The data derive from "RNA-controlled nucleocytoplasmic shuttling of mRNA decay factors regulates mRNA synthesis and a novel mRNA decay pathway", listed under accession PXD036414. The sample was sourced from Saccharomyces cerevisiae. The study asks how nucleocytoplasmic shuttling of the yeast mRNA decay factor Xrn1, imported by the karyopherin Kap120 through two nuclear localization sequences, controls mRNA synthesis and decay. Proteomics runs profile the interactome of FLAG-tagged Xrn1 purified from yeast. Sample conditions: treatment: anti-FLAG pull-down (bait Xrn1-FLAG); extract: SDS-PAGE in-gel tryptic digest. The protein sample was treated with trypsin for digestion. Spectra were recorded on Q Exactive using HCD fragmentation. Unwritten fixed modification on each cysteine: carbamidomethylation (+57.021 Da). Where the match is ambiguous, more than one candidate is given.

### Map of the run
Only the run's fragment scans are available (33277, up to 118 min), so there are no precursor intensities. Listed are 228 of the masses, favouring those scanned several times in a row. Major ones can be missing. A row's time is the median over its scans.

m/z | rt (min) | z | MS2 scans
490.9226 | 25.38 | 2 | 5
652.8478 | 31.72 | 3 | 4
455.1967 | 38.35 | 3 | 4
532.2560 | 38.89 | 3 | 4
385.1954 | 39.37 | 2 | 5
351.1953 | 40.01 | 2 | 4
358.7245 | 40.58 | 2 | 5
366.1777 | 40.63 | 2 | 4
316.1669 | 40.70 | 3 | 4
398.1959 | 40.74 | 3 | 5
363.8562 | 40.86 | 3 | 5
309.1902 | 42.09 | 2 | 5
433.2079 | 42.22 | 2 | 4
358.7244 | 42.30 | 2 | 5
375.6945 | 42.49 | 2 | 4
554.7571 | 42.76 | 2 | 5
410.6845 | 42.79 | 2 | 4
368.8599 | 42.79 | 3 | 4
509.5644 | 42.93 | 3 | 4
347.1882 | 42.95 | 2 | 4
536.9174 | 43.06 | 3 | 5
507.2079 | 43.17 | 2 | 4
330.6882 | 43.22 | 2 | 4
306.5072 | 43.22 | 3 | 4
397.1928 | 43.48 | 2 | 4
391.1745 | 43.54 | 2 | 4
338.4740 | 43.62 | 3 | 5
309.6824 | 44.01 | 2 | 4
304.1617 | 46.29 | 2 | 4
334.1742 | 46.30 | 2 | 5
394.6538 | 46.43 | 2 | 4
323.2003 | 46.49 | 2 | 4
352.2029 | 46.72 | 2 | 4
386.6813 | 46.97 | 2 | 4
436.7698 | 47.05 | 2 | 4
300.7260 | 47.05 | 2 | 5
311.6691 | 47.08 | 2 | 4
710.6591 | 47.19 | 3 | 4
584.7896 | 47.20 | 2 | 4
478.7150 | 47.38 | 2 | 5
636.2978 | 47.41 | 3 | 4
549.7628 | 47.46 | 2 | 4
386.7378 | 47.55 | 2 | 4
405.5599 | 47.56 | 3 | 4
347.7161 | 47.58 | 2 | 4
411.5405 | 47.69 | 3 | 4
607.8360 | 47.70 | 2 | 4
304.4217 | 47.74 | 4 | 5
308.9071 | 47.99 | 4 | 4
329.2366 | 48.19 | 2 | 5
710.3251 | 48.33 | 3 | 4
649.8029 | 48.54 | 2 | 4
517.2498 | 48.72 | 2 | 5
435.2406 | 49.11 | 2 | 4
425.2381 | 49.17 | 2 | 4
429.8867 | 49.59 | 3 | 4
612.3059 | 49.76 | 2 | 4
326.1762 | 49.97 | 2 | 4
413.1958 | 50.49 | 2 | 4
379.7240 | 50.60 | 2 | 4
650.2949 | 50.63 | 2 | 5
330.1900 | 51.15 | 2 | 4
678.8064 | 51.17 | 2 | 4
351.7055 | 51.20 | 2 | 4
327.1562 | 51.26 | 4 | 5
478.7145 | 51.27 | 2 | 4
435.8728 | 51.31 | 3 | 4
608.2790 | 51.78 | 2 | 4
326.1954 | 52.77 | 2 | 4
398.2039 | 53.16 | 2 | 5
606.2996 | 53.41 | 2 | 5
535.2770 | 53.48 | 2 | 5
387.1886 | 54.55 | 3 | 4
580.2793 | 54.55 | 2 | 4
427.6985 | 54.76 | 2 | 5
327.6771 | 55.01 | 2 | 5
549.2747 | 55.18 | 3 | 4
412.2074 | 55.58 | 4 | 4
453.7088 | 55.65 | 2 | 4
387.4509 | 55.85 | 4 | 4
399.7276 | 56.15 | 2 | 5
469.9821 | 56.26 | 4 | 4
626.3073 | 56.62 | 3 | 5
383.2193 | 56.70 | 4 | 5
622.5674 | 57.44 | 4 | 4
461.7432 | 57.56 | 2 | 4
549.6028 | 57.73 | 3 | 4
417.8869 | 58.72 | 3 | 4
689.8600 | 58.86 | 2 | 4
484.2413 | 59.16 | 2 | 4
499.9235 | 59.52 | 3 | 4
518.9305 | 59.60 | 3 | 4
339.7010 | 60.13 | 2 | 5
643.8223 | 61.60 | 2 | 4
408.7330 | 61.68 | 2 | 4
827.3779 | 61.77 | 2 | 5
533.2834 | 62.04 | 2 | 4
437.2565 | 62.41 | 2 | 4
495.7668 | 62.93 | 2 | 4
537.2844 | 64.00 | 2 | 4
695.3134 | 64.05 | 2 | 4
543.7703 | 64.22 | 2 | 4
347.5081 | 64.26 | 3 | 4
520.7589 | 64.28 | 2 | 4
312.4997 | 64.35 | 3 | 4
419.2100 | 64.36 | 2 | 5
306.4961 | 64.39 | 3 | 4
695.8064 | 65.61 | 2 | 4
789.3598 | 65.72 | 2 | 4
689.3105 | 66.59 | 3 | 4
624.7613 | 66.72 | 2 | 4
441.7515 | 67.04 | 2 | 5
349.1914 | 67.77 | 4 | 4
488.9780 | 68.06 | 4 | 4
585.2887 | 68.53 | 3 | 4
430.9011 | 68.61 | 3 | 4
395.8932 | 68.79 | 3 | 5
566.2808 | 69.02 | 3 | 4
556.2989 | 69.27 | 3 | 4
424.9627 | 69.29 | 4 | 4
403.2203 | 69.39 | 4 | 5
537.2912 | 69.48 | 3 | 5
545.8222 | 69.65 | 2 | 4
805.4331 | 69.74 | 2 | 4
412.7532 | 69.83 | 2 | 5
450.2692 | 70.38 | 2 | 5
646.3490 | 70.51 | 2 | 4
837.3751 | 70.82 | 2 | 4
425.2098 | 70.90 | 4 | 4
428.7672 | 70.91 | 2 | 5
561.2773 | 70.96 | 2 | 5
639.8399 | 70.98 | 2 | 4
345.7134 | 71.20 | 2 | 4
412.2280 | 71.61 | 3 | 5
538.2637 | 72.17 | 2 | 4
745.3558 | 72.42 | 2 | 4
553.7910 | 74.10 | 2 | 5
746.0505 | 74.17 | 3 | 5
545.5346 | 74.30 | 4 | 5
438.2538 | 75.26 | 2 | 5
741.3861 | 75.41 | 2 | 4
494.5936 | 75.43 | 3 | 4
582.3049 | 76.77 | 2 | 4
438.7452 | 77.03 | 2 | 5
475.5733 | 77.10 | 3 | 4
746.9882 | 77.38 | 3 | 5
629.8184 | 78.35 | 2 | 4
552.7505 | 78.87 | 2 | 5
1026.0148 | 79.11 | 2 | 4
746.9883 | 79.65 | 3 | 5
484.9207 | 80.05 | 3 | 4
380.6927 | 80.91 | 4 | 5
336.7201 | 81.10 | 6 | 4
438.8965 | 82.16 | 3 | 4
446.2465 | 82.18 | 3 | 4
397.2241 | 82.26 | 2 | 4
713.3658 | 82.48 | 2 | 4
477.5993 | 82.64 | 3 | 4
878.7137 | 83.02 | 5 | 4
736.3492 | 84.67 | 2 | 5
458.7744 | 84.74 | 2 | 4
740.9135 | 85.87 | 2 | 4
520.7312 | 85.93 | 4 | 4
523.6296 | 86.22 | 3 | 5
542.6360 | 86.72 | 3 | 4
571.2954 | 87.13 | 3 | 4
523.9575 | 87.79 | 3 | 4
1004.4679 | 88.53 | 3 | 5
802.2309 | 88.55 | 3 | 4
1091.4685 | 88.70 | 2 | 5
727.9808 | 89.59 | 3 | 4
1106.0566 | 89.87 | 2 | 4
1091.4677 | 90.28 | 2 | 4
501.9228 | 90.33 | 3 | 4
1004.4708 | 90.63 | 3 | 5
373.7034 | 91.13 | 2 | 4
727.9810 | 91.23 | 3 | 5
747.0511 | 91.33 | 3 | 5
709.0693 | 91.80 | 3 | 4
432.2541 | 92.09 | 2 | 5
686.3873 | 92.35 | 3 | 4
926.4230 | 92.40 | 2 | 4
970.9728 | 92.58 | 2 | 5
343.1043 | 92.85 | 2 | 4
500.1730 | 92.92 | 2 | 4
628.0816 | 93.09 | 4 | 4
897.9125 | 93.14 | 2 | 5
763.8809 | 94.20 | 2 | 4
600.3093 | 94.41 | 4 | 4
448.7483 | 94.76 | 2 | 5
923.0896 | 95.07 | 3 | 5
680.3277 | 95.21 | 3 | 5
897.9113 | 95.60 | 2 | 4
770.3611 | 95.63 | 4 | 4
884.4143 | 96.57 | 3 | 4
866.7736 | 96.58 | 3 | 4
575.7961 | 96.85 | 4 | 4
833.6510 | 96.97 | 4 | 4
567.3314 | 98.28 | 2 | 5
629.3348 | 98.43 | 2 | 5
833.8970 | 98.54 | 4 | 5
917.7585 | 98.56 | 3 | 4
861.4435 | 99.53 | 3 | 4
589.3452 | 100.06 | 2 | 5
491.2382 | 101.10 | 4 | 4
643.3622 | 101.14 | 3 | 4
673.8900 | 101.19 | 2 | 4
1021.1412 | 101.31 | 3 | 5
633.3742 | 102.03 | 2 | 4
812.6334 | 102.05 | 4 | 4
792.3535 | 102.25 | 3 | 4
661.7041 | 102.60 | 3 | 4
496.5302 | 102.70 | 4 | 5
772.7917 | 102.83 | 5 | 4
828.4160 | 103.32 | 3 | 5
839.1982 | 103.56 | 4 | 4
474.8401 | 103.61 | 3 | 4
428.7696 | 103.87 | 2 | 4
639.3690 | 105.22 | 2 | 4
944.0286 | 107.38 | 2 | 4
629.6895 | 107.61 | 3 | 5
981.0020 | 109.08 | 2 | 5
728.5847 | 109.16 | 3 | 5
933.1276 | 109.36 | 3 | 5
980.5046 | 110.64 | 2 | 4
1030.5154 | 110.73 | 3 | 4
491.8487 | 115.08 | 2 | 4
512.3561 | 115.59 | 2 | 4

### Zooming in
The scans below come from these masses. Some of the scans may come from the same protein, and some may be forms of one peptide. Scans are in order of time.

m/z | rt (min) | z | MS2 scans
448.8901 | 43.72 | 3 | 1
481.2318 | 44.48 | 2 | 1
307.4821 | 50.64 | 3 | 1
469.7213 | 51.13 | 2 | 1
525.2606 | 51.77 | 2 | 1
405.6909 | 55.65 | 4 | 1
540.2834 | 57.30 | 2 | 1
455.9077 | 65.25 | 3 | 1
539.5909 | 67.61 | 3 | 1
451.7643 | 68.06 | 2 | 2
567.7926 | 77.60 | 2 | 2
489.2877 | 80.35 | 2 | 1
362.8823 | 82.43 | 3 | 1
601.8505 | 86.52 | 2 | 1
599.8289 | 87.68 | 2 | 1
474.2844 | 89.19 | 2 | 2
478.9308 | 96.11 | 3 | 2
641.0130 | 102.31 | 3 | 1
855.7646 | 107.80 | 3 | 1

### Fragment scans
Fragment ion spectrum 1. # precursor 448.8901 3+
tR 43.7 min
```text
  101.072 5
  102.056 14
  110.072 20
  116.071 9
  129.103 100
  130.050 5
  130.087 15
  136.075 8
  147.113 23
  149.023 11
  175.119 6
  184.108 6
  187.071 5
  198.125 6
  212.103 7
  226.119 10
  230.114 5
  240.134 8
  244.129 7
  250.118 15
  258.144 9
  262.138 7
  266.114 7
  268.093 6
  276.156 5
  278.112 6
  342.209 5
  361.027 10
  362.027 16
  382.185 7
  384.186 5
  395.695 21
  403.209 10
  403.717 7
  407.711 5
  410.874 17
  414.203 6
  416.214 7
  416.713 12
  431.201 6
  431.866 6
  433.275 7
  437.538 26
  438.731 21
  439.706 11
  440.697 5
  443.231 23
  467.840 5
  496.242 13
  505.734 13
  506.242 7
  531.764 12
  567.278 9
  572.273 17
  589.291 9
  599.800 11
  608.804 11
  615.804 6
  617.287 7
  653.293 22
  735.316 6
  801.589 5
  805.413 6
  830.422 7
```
Best candidate: NPAADAGSNNASKK
Probability: 99%
Other contenders: none in contention
From: [NU+] prion formation protein 1 (NEW1, Q08972)
Ion assignments: 147.11 = y1+, 433.28 = y4+, 805.41 = y8+, 403.21 = y8++, 438.73 = y9++, 496.24 = y10++, 531.76 = y11++, 567.28 = y12++, 615.80 = y13++, 410.87 = y13+++, 212.10 = b2+, 129.10 = y1-H2O+, 130.09 = y1-NH3+, 266.11 = b3-NH3+, 184.11 = a2+

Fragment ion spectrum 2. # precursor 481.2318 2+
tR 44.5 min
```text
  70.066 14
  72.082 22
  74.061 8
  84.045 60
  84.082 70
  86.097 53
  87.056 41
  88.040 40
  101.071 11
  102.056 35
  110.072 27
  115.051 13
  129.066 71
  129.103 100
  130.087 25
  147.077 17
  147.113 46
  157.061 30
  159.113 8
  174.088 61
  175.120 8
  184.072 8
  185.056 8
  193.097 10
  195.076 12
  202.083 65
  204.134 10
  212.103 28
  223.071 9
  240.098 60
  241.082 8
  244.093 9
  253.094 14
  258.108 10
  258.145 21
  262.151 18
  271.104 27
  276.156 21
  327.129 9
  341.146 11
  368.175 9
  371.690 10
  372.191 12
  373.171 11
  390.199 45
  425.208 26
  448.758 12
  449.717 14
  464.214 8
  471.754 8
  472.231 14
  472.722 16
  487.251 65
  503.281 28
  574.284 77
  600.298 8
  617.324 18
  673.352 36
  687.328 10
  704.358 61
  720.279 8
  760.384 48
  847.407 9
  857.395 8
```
Best candidate: NSSVSPNEK
Probability: 99%
Other contenders: none in contention
From: Eukaryotic translation initiation factor 3 subunit B (PRT1, P06103)
Ion assignments: 147.11 = y1+, 276.16 = y2+, 390.20 = y3+, 487.25 = y4+, 574.28 = y5+, 673.35 = y6+, 760.38 = y7+, 202.08 = b2+, 129.10 = y1-H2O+, 130.09 = y1-NH3+, 258.15 = y2-H2O+, 372.19 = y3-H2O+, 373.17 = y3-NH3+, 371.69 = y7-H2O++, 184.07 = b2-H2O+, 185.06 = b2-NH3+, 271.10 = b3-H2O+, 87.06 = a1+, 174.09 = a2+, 472.23 = precursor-H2O++, 472.72 = precursor-NH3++, 212.10 = internal PN, 244.09 = internal NE, 341.15 = internal PNE, 70.07 = P immonium, 72.08 = V immonium, 84.05 = E-H2O immonium, 84.08 = K-NH3 immonium, 102.06 = E immonium

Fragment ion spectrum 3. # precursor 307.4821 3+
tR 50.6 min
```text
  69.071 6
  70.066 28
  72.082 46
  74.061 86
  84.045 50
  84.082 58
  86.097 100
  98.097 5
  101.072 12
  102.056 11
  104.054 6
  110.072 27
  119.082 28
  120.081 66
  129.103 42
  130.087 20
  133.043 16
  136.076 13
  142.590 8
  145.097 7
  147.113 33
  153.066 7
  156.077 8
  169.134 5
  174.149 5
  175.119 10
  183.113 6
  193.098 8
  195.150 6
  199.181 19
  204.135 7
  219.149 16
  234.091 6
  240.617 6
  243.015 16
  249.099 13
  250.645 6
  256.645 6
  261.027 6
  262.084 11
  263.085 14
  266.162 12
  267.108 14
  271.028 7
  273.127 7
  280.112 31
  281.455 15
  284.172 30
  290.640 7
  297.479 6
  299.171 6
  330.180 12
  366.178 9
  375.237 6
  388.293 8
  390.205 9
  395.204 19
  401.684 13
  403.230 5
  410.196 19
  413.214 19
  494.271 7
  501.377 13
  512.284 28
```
Best candidate: TCFVEHK
Probability: 99%
Other contenders: none in contention
From: [NU+] prion formation protein 1 (NEW1, Q08972)
Ion assignments: 147.11 = y1+, 74.06 = y1++, 284.17 = y2+, 142.59 = y2++, 413.21 = y3+, 512.28 = y4+, 256.65 = y4++, 330.18 = y5++, 410.20 = y6++, 262.08 = b2+, 129.10 = y1-H2O+, 130.09 = y1-NH3+, 266.16 = y2-H2O+, 395.20 = y3-H2O+, 494.27 = y4-H2O+, 401.68 = y6-NH3++, 234.09 = a2+, 366.18 = internal VEH, 72.08 = V immonium, 84.05 = E-H2O immonium, 84.08 = K-NH3 immonium, 102.06 = E immonium, 110.07 = H immonium, 120.08 = F immonium, 133.04 = C(cam) immonium

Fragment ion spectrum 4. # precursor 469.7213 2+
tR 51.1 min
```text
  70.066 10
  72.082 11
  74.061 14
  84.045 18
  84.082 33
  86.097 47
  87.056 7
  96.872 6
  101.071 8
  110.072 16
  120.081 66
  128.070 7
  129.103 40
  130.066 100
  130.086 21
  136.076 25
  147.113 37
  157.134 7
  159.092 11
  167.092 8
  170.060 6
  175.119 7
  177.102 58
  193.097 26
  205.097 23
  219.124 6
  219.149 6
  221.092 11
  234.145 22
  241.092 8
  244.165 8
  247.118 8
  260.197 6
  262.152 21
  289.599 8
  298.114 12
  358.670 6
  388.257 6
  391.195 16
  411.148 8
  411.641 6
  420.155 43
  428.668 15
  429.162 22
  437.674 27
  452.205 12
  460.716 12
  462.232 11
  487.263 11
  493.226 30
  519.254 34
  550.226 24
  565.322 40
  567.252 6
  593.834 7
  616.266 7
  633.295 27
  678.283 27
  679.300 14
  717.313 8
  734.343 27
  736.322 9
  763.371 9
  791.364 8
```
Best candidate: GFTNGAESR
Probability: 99%
Other contenders: none in contention
From: Nucleolar protein 9 (NOP9, P47077)
Ion assignments: 175.12 = y1+, 262.15 = y2+, 391.20 = y3+, 462.23 = y4+, 519.25 = y5+, 633.30 = y6+, 734.34 = y7+, 205.10 = b2+, 616.27 = y6-NH3+, 717.31 = y7-NH3+, 358.67 = y7-H2O++, 177.10 = a2+, 460.72 = precursor-H2O++, 74.06 = T immonium, 84.05 = E-H2O immonium, 87.06 = N immonium, 120.08 = F immonium
Likely co-fragmented peptide: RYDDQLK, 2+, precursor 469.24. Ions: 147.11 = y1+, 260.20 = y2+, 388.26 = y3+, 550.23 = b4+, 678.28 = b5+, 791.36 = b6+

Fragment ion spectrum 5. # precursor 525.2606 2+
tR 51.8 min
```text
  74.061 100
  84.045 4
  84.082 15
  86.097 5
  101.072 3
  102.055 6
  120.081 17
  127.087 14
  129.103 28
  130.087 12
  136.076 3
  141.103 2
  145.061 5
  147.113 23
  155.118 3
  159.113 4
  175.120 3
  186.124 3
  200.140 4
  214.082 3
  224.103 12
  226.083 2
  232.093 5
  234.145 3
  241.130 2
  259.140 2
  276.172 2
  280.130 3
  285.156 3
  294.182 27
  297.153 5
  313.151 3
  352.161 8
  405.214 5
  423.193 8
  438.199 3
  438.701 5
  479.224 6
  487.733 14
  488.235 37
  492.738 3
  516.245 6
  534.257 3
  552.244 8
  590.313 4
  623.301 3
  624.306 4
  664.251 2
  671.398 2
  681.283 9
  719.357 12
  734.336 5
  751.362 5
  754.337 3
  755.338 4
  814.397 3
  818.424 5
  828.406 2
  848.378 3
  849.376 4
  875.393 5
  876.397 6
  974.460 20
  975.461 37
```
Best candidate: SGSVEQEVSK
Probability: 90%
Other contenders: none in contention
From: BEM1-interacting protein 1 (BOI1, P38041)
Ion assignments: 147.11 = y1+, 234.15 = y2+, 590.31 = y5+, 719.36 = y6+, 818.42 = y7+, 145.06 = b2+, 232.09 = b3+, 129.10 = y1-H2O+, 130.09 = y1-NH3+, 214.08 = b3-H2O+, 313.15 = b4-H2O+, 84.05 = E-H2O immonium, 84.08 = K-NH3 immonium, 101.07 = Q immonium, 102.06 = E immonium

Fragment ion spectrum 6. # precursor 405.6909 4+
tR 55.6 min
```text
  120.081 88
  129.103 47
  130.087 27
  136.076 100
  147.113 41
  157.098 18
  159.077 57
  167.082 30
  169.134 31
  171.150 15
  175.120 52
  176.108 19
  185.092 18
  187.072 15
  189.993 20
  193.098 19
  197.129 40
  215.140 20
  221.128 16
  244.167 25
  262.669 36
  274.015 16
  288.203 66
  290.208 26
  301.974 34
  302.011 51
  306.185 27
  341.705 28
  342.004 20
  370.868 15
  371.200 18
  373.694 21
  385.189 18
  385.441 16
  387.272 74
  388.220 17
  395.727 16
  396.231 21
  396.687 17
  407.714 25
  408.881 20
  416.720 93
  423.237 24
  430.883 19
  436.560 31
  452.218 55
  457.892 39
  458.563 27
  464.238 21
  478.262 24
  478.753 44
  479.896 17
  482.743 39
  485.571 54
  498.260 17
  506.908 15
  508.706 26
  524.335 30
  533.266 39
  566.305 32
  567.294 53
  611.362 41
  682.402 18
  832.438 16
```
Best candidate: TM(ox)M(ox)NHQYASHVLR
Probability: 99%
Other contenders: none in contention
From: Nucleolar protein 9 (NOP9, P47077)
Ion assignments: 175.12 = y1+, 288.20 = y2+, 387.27 = y3+, 524.34 = y4+, 262.67 = y4++, 611.36 = y5+, 306.19 = y5++, 682.40 = y6+, 341.71 = y6++, 423.24 = y7++, 370.87 = y9+++, 408.88 = y10+++, 457.89 = y11+++, 506.91 = y12+++, 478.26 = y8-H2O++, 478.75 = y8-NH3++, 185.09 = b2-CH4SO+, 136.08 = Y immonium, 371.20 = y9+++ isotope

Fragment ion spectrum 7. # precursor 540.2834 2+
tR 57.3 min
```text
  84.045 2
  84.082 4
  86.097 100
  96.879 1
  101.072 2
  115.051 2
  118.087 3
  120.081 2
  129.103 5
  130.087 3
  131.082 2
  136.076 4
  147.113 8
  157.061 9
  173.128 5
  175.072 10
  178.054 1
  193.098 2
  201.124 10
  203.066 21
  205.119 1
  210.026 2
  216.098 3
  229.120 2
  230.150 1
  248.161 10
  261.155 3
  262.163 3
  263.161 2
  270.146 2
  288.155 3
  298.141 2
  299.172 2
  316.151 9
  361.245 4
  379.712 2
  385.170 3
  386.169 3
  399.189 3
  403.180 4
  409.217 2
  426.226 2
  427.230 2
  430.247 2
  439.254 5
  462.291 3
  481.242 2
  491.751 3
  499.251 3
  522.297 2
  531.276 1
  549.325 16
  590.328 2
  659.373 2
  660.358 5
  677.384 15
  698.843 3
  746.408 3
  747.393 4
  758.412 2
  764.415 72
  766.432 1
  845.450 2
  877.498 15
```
Best candidate: SDISQSTITK
Probability: 99%
Other contenders: none in contention
From: Nucleolar protein 9 (NOP9, P47077)
Ion assignments: 147.11 = y1+, 248.16 = y2+, 361.25 = y3+, 462.29 = y4+, 549.33 = y5+, 677.38 = y6+, 764.42 = y7+, 877.50 = y8+, 439.25 = y8++, 203.07 = b2+, 316.15 = b3+, 403.18 = b4+, 129.10 = y1-H2O+, 130.09 = y1-NH3+, 230.15 = y2-H2O+, 659.37 = y6-H2O+, 660.36 = y6-NH3+, 746.41 = y7-H2O+, 747.39 = y7-NH3+, 430.25 = y8-H2O++, 298.14 = b3-H2O+, 385.17 = b4-H2O+, 175.07 = a2+, 288.16 = a3+, 531.28 = precursor-H2O++, 173.13 = internal IS-CO, 201.12 = internal IS, 216.10 = internal SQ, 229.12 = internal DI, 84.05 = Q-NH3 immonium, 84.08 = K-NH3 immonium, 86.10 = L/I immonium, 101.07 = Q immonium

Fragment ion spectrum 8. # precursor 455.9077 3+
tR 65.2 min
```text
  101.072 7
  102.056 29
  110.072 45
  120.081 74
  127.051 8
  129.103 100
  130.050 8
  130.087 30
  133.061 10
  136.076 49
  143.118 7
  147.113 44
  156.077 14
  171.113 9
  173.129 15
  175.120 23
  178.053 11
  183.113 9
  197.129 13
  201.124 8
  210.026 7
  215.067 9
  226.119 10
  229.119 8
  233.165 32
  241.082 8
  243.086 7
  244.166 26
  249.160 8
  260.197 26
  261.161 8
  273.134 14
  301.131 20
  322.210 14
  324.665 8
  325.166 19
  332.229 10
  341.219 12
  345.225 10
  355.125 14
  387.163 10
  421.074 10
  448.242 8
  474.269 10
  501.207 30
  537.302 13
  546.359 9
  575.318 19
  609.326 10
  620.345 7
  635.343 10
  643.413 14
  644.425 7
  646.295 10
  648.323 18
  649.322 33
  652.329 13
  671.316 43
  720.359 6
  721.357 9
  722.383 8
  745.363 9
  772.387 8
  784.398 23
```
Best candidate: KQQTSAFTEGIR
Probability: 85%
Other contenders: something else (prob. 15%)
From: BEM1-interacting protein 1 (BOI1, P38041)
Ion assignments: 175.12 = y1+, 345.23 = y3+, 474.27 = y4+, 575.32 = y5+, 722.38 = y6+, 101.07 = Q immonium, 102.06 = E immonium, 120.08 = F immonium

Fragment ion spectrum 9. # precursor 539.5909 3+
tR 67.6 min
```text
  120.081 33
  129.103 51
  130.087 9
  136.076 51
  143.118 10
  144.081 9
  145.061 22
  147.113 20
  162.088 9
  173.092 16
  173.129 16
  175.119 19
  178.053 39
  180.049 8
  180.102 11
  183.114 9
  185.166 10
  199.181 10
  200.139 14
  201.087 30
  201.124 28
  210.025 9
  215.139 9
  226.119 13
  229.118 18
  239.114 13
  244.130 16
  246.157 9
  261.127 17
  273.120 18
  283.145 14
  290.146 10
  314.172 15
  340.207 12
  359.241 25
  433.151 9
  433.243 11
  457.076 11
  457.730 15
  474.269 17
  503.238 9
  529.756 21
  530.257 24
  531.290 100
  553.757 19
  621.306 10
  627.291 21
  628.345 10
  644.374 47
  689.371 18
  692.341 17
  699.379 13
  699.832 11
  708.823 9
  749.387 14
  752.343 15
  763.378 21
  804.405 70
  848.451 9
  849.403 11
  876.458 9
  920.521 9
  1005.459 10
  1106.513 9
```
Best candidate: LSYFTNTNDEKER
Probability: 99%
Other contenders: none in contention
From: BEM1-interacting protein 1 (BOI1, P38041)
Ion assignments: 175.12 = y1+, 1005.46 = y8+, 503.24 = y8++, 1106.51 = y9+, 553.76 = y9++, 627.29 = y10++, 708.82 = y11++, 752.34 = y12++, 201.12 = b2+, 699.83 = y11-H2O++, 183.11 = b2-H2O+, 173.13 = a2+, 120.08 = F immonium, 136.08 = Y immonium

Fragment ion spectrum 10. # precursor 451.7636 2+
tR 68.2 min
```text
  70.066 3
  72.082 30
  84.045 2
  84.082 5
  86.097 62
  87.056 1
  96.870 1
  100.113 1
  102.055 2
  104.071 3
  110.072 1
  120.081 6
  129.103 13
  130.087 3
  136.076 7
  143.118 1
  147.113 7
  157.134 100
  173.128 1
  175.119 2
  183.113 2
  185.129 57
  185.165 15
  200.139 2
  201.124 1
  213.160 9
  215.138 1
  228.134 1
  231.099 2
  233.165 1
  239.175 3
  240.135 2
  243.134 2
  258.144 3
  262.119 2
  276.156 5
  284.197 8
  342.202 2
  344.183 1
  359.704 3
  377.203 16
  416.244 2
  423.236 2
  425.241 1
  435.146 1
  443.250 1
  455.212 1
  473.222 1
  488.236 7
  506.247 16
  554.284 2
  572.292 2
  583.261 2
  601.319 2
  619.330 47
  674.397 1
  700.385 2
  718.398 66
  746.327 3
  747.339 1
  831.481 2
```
Best candidate: ALVLETEK
Probability: 99%
Other contenders: none in contention
From: Nucleolar protein 9 (NOP9, P47077)
Ion assignments: 147.11 = y1+, 276.16 = y2+, 377.20 = y3+, 506.25 = y4+, 619.33 = y5+, 718.40 = y6+, 359.70 = y6++, 831.48 = y7+, 416.24 = y7++, 185.13 = b2+, 284.20 = b3+, 129.10 = y1-H2O+, 130.09 = y1-NH3+, 258.14 = y2-H2O+, 488.24 = y4-H2O+, 601.32 = y5-H2O+, 700.39 = y6-H2O+, 157.13 = a2+, 443.25 = precursor-NH3++, 185.17 = internal LV-CO, 213.16 = internal LV, 215.14 = internal LE-CO, 231.10 = internal ET, 243.13 = internal LE, 342.20 = internal VLE, 344.18 = internal LET, 473.22 = internal LETE, 72.08 = V immonium, 84.05 = E-H2O immonium, 84.08 = K-NH3 immonium, 86.10 = L/I immonium, 102.06 = E immonium

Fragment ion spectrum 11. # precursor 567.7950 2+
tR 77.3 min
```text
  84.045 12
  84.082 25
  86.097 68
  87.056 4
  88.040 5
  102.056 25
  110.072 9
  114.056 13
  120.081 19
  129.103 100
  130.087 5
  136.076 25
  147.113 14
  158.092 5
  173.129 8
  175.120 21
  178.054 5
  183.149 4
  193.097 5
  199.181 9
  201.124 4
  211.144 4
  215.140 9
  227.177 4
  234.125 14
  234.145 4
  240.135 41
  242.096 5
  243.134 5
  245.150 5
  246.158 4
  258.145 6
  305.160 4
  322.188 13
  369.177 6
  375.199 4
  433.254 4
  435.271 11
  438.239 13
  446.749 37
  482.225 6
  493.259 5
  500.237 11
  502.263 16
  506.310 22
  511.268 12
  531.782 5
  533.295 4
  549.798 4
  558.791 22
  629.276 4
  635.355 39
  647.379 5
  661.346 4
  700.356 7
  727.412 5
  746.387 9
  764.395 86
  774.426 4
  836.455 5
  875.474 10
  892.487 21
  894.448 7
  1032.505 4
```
Best candidate: (ac)-AEKEEAIFR
Probability: 99%
Other contenders: none in contention
From: V-type proton ATPase subunit a, vacuolar isoform (VPH1, P32563)
Ion assignments: 175.12 = y1+, 322.19 = y2+, 435.27 = y3+, 506.31 = y4+, 635.36 = y5+, 764.40 = y6+, 892.49 = y7+, 446.75 = y7++, 511.27 = y8++, 114.06 = b1+, 500.24 = b4+, 629.28 = b5+, 158.09 = y1-NH3+, 305.16 = y2-NH3+, 746.39 = y6-H2O+, 875.47 = y7-NH3+, 438.24 = y7-NH3++, 502.26 = y8-H2O++, 482.23 = b4-H2O+, 558.79 = precursor-H2O++, 240.14 = internal EK-H2O, 258.15 = internal EK, 84.05 = E-H2O immonium, 84.08 = K-NH3 immonium, 86.10 = L/I immonium, 102.06 = E immonium, 120.08 = F immonium

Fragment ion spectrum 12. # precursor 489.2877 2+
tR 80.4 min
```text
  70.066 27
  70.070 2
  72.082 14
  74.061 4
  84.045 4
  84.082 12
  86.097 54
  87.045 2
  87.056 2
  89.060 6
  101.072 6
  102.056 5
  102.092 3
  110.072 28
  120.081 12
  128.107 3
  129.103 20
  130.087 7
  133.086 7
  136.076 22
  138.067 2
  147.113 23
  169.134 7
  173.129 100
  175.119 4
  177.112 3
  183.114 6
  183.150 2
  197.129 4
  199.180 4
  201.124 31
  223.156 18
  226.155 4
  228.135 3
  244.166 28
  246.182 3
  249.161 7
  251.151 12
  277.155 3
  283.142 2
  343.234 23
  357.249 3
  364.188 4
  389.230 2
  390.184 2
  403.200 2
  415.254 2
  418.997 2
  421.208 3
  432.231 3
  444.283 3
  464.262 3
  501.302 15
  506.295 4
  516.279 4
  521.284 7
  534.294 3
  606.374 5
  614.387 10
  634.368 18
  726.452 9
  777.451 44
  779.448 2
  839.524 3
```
Best candidate: TVYLGSLPK
Probability: 99%
Other contenders: none in contention
From: RNA-binding protein MRN1 (MRN1, Q08925)
Ion assignments: 147.11 = y1+, 244.17 = y2+, 357.25 = y3+, 444.28 = y4+, 501.30 = y5+, 614.39 = y6+, 777.45 = y7+, 389.23 = y7++, 201.12 = b2+, 364.19 = b3+, 534.29 = b5+, 129.10 = y1-H2O+, 130.09 = y1-NH3+, 226.16 = y2-H2O+, 183.11 = b2-H2O+, 516.28 = b5-H2O+, 74.06 = a1+, 173.13 = a2+, 506.30 = a5+, 249.16 = internal YL-CO, 277.16 = internal YL, 421.21 = internal YLGS, 70.07 = P immonium, 72.08 = V immonium, 84.08 = K-NH3 immonium, 86.10 = L/I immonium, 136.08 = Y immonium
Likely co-fragmented peptide: HINVGIPVK, 2+, precursor 488.80. Ions: 246.18 = y2+, 251.15 = b2+, 343.23 = y3+, 464.26 = b4+, 521.28 = b5+, 634.37 = b6+, 726.45 = y7+

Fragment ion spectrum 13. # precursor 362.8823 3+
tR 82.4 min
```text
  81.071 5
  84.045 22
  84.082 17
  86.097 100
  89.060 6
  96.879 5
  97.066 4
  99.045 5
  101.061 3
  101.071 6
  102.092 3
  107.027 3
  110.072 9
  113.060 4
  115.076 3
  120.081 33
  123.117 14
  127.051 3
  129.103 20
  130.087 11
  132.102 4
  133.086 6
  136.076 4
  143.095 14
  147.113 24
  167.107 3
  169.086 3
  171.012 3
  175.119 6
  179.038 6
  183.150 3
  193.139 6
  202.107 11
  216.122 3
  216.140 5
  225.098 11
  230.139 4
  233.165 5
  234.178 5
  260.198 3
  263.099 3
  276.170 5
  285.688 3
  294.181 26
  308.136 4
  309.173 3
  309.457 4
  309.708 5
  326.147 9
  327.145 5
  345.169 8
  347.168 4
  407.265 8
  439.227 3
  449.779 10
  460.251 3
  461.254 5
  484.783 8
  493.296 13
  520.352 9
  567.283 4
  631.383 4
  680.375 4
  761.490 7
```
Best candidate: TSHIQLIFK
Probability: 99%
Other contenders: none in contention
From: Protein BCH1 (BCH1, Q05029)
Ion assignments: 147.11 = y1+, 294.18 = y2+, 407.27 = y3+, 520.35 = y4+, 761.49 = y6+, 449.78 = y7++, 493.30 = y8++, 326.15 = b3+, 439.23 = b4+, 567.28 = b5+, 680.38 = b6+, 129.10 = y1-H2O+, 130.09 = y1-NH3+, 276.17 = y2-H2O+, 631.38 = y5-NH3+, 484.78 = y8-NH3++, 308.14 = b3-H2O+, 225.10 = internal SH, 84.05 = Q-NH3 immonium, 84.08 = K-NH3 immonium, 86.10 = L/I immonium, 101.07 = Q immonium, 110.07 = H immonium, 120.08 = F immonium

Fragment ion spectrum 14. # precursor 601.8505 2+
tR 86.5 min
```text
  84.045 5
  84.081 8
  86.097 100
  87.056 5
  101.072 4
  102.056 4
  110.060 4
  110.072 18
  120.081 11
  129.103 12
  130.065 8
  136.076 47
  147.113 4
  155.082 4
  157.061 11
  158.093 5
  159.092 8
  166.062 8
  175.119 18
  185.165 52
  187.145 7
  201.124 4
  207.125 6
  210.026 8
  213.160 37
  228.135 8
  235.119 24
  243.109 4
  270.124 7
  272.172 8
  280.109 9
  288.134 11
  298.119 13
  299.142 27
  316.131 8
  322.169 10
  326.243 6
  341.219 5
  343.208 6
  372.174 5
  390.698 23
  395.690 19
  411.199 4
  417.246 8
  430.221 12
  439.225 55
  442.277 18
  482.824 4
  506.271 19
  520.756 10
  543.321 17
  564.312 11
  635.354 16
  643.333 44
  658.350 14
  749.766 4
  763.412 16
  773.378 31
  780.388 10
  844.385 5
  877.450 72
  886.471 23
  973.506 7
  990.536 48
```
Best candidate: VILNQAFIER
Probability: 99%
Other contenders: none in contention
From: Suppressor of yeast profilin deletion (SYP1, P25623)
Ion assignments: 175.12 = y1+, 417.25 = y3+, 564.31 = y4+, 635.35 = y5+, 763.41 = y6+, 877.45 = y7+, 439.23 = y7++, 990.54 = y8+, 213.16 = b2+, 326.24 = b3+, 158.09 = y1-NH3+, 430.22 = y7-H2O++, 973.51 = y8-NH3+, 185.17 = a2+, 228.14 = internal LN, 243.11 = internal NQ, 341.22 = internal ILN, 84.05 = E-H2O immonium, 86.10 = L/I immonium, 87.06 = N immonium, 101.07 = Q immonium, 102.06 = E immonium, 120.08 = F immonium
Likely co-fragmented peptide: EWLDDTPGLR, 2+, precursor 601.30. Ions: 316.13 = b2+, 442.28 = y4+, 543.32 = y5+, 658.35 = y6+, 773.38 = y7+

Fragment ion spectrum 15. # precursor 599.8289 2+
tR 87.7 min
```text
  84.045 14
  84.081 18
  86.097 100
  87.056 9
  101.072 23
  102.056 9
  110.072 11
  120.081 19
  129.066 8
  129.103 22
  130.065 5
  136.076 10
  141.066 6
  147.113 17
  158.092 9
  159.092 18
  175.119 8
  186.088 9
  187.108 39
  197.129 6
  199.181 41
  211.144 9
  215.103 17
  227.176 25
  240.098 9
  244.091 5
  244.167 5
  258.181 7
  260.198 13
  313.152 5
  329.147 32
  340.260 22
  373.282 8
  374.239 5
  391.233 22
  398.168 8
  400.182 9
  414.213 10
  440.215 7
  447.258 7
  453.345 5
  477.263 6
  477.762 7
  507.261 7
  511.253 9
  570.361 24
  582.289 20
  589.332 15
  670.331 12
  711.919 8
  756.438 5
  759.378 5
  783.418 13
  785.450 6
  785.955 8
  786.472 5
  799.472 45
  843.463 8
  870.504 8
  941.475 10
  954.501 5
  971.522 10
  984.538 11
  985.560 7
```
Best candidate: DVNAPLPTPFK
Probability: 99%
Other contenders: none in contention
From: 26S proteasome regulatory subunit RPN2 (RPN2, P32565)
Ion assignments: 147.11 = y1+, 391.23 = y3+, 589.33 = y5+, 799.47 = y7+, 870.50 = y8+, 984.54 = y9+, 215.10 = b2+, 329.15 = b3+, 400.18 = b4+, 129.10 = y1-H2O+, 187.11 = a2+, 84.08 = K-NH3 immonium, 86.10 = L/I immonium, 87.06 = N immonium, 120.08 = F immonium

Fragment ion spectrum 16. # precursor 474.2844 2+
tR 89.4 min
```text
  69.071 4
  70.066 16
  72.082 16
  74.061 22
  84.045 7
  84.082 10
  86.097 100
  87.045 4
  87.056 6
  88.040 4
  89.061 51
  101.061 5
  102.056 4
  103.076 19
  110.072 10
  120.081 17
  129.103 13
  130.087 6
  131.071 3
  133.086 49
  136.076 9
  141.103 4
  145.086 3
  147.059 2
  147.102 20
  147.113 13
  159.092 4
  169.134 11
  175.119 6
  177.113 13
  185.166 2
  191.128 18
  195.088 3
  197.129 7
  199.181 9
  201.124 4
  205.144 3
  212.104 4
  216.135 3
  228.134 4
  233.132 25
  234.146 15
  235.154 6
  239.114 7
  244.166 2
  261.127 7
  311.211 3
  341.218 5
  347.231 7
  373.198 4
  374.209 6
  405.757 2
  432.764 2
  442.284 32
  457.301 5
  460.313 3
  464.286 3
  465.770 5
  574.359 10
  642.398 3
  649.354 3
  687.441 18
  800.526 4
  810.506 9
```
Best candidate: M(ox)LLNILSK
Probability: 99%
Other contenders: none in contention
From: Nucleolar protein 9 (NOP9, P47077)
Ion assignments: 147.11 = y1+, 234.15 = y2+, 347.23 = y3+, 460.31 = y4+, 574.36 = y5+, 687.44 = y6+, 800.53 = y7+, 261.13 = b2+, 374.21 = b3+, 129.10 = y1-H2O+, 130.09 = y1-NH3+, 216.14 = y2-H2O+, 197.13 = b2-CH4SO+, 233.13 = a2+, 442.28 = precursor-CH4SO++, 465.77 = precursor-NH3++, 341.22 = internal LLN, 84.08 = K-NH3 immonium, 86.10 = L/I immonium, 87.06 = N immonium

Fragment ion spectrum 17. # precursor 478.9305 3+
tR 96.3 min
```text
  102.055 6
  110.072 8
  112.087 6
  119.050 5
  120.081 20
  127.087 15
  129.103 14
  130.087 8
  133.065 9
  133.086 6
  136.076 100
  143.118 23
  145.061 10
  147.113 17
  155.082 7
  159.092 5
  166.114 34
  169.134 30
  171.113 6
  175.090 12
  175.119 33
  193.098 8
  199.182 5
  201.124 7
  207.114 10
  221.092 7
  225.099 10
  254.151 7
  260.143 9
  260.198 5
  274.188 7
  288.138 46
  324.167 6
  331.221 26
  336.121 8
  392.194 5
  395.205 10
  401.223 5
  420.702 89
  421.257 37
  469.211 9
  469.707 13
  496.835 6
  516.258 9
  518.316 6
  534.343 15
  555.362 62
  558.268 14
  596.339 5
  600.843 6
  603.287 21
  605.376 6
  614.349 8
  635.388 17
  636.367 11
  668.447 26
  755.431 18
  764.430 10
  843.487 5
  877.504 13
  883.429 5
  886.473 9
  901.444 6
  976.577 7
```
Best candidate: YASHVLETLFVR
Probability: 99%
Other contenders: none in contention
From: Nucleolar protein 9 (NOP9, P47077)
Ion assignments: 175.12 = y1+, 274.19 = y2+, 421.26 = y3+, 534.34 = y4+, 635.39 = y5+, 764.43 = y6+, 877.50 = y7+, 976.58 = y8+, 600.84 = y10++, 636.37 = y11++, 558.27 = b5+, 901.44 = b8+, 883.43 = b8-H2O+, 207.11 = a2+, 324.17 = internal SHV, 395.21 = internal ASHV, 102.06 = E immonium, 110.07 = H immonium, 112.09 = R-NH3 immonium, 120.08 = F immonium, 136.08 = Y immonium

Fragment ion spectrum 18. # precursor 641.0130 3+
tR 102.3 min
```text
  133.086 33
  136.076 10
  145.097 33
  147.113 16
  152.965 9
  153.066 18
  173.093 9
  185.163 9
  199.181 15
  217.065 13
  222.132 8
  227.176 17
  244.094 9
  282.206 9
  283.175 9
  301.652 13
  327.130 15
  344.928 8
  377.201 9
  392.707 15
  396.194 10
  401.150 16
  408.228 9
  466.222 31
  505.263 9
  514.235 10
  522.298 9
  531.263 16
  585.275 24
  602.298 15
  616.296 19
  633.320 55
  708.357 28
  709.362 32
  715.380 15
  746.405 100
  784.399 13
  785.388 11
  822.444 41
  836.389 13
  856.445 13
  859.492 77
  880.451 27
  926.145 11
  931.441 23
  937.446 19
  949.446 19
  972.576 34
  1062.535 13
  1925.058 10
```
Best candidate: QAAM(ox)IALSM(ox)ILIQQTEK
Probability: 99%
Other contenders: none in contention
From: 26S proteasome regulatory subunit RPN2 (RPN2, P32565)
Ion assignments: 147.11 = y1+, 377.20 = y3+, 505.26 = y4+, 633.32 = y5+, 746.41 = y6+, 859.49 = y7+, 972.58 = y8+, 531.26 = b5+, 602.30 = b6+, 715.38 = b7+, 949.45 = b9+, 1062.54 = b10+, 616.30 = y5-NH3+, 401.15 = b4-NH3+, 514.24 = b5-NH3+, 585.28 = b6-NH3+, 784.40 = b8-H2O+, 785.39 = b8-NH3+, 931.44 = b9-H2O+, 199.18 = internal IL-CO, 227.18 = internal IL

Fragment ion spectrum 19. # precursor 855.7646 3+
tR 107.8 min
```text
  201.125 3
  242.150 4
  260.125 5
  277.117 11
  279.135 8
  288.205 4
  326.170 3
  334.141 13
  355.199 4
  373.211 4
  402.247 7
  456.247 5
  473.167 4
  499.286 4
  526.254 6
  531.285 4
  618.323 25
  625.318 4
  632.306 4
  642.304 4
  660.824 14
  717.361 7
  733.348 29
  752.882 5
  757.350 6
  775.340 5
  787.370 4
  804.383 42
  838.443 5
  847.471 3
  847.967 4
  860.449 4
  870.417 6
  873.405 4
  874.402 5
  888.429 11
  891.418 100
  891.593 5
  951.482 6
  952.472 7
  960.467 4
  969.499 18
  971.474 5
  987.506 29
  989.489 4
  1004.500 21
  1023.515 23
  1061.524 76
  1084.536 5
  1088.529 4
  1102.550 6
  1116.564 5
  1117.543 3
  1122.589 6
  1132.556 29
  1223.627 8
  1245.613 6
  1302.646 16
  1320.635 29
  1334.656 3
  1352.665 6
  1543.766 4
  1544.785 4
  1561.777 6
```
Best candidate: TGTLTGEDLVFEGLAGISADSENIR
Probability: 99%
Other contenders: none in contention
From: Endoplasmic reticulum transmembrane helix translocase (SPF1, P39986)
Ion assignments: 288.21 = y2+, 402.25 = y3+, 618.32 = y5+, 733.35 = y6+, 804.38 = y7+, 891.42 = y8+, 1004.50 = y9+, 1061.52 = y10+, 1132.56 = y11+, 1302.65 = y13+, 260.13 = b3+, 373.21 = b4+, 531.29 = b6+, 775.34 = b8+, 888.43 = b9+, 987.51 = b10+, 1320.64 = b13+, 1561.78 = b16+, 787.37 = y7-NH3+, 873.41 = y8-H2O+, 874.40 = y8-NH3+, 1088.53 = y21-NH3++, 1223.63 = y24-H2O++, 355.20 = b4-H2O+, 456.25 = b5-H2O+, 642.30 = b7-H2O+, 757.35 = b8-H2O+, 870.42 = b9-H2O+, 969.50 = b10-H2O+, 1116.56 = b11-H2O+, 1245.61 = b12-H2O+, 1543.77 = b16-H2O+, 201.13 = internal IS, 242.15 = internal GLA, 277.12 = internal FE, 334.14 = internal FEG

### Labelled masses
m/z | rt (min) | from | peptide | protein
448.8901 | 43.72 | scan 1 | NPAADAGSNNASKK | NEW1
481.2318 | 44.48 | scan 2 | NSSVSPNEK | PRT1
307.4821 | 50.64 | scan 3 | TCFVEHK | NEW1
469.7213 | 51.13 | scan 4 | GFTNGAESR | NOP9
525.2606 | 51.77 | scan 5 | SGSVEQEVSK | BOI1
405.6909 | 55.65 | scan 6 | TM(ox)M(ox)NHQYASHVLR | NOP9
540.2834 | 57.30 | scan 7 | SDISQSTITK | NOP9
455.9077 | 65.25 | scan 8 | KQQTSAFTEGIR | BOI1
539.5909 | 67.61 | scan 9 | LSYFTNTNDEKER | BOI1
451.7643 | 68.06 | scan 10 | ALVLETEK | NOP9
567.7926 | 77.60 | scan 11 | (ac)-AEKEEAIFR | VPH1
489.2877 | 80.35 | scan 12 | TVYLGSLPK | MRN1
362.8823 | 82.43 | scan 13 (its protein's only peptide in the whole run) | TSHIQLIFK | BCH1 (rests on one peptide)
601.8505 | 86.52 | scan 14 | VILNQAFIER | SYP1
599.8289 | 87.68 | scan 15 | DVNAPLPTPFK | RPN2
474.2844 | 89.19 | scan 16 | M(ox)LLNILSK | NOP9
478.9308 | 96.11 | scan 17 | YASHVLETLFVR | NOP9
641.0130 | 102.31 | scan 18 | QAAM(ox)IALSM(ox)ILIQQTEK | RPN2
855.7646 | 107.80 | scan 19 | TGTLTGEDLVFEGLAGISADSENIR | SPF1

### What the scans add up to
- Scans 1 and 3: 2 peptides of [NU+] prion formation protein 1 (NEW1, Q08972). These scans cover residues 33-46 and 633-639 of its 1196 residues.
- Scans 4, 6, 7, 10, 16 and 17: 6 peptides of Nucleolar protein 9 (NOP9, P47077). These scans cover residues 141-152, 195-207, 272-290, 546-553 and 588-595 of its 666 residues.
- Scans 5, 8 and 9: 3 peptides of BEM1-interacting protein 1 (BOI1, P38041). These scans cover residues 139-148, 755-766 and 806-818 of its 980 residues.
- Scans 15 and 18: 2 peptides of 26S proteasome regulatory subunit RPN2 (RPN2, P32565). These scans cover residues 654-670 and 925-935 of its 945 residues.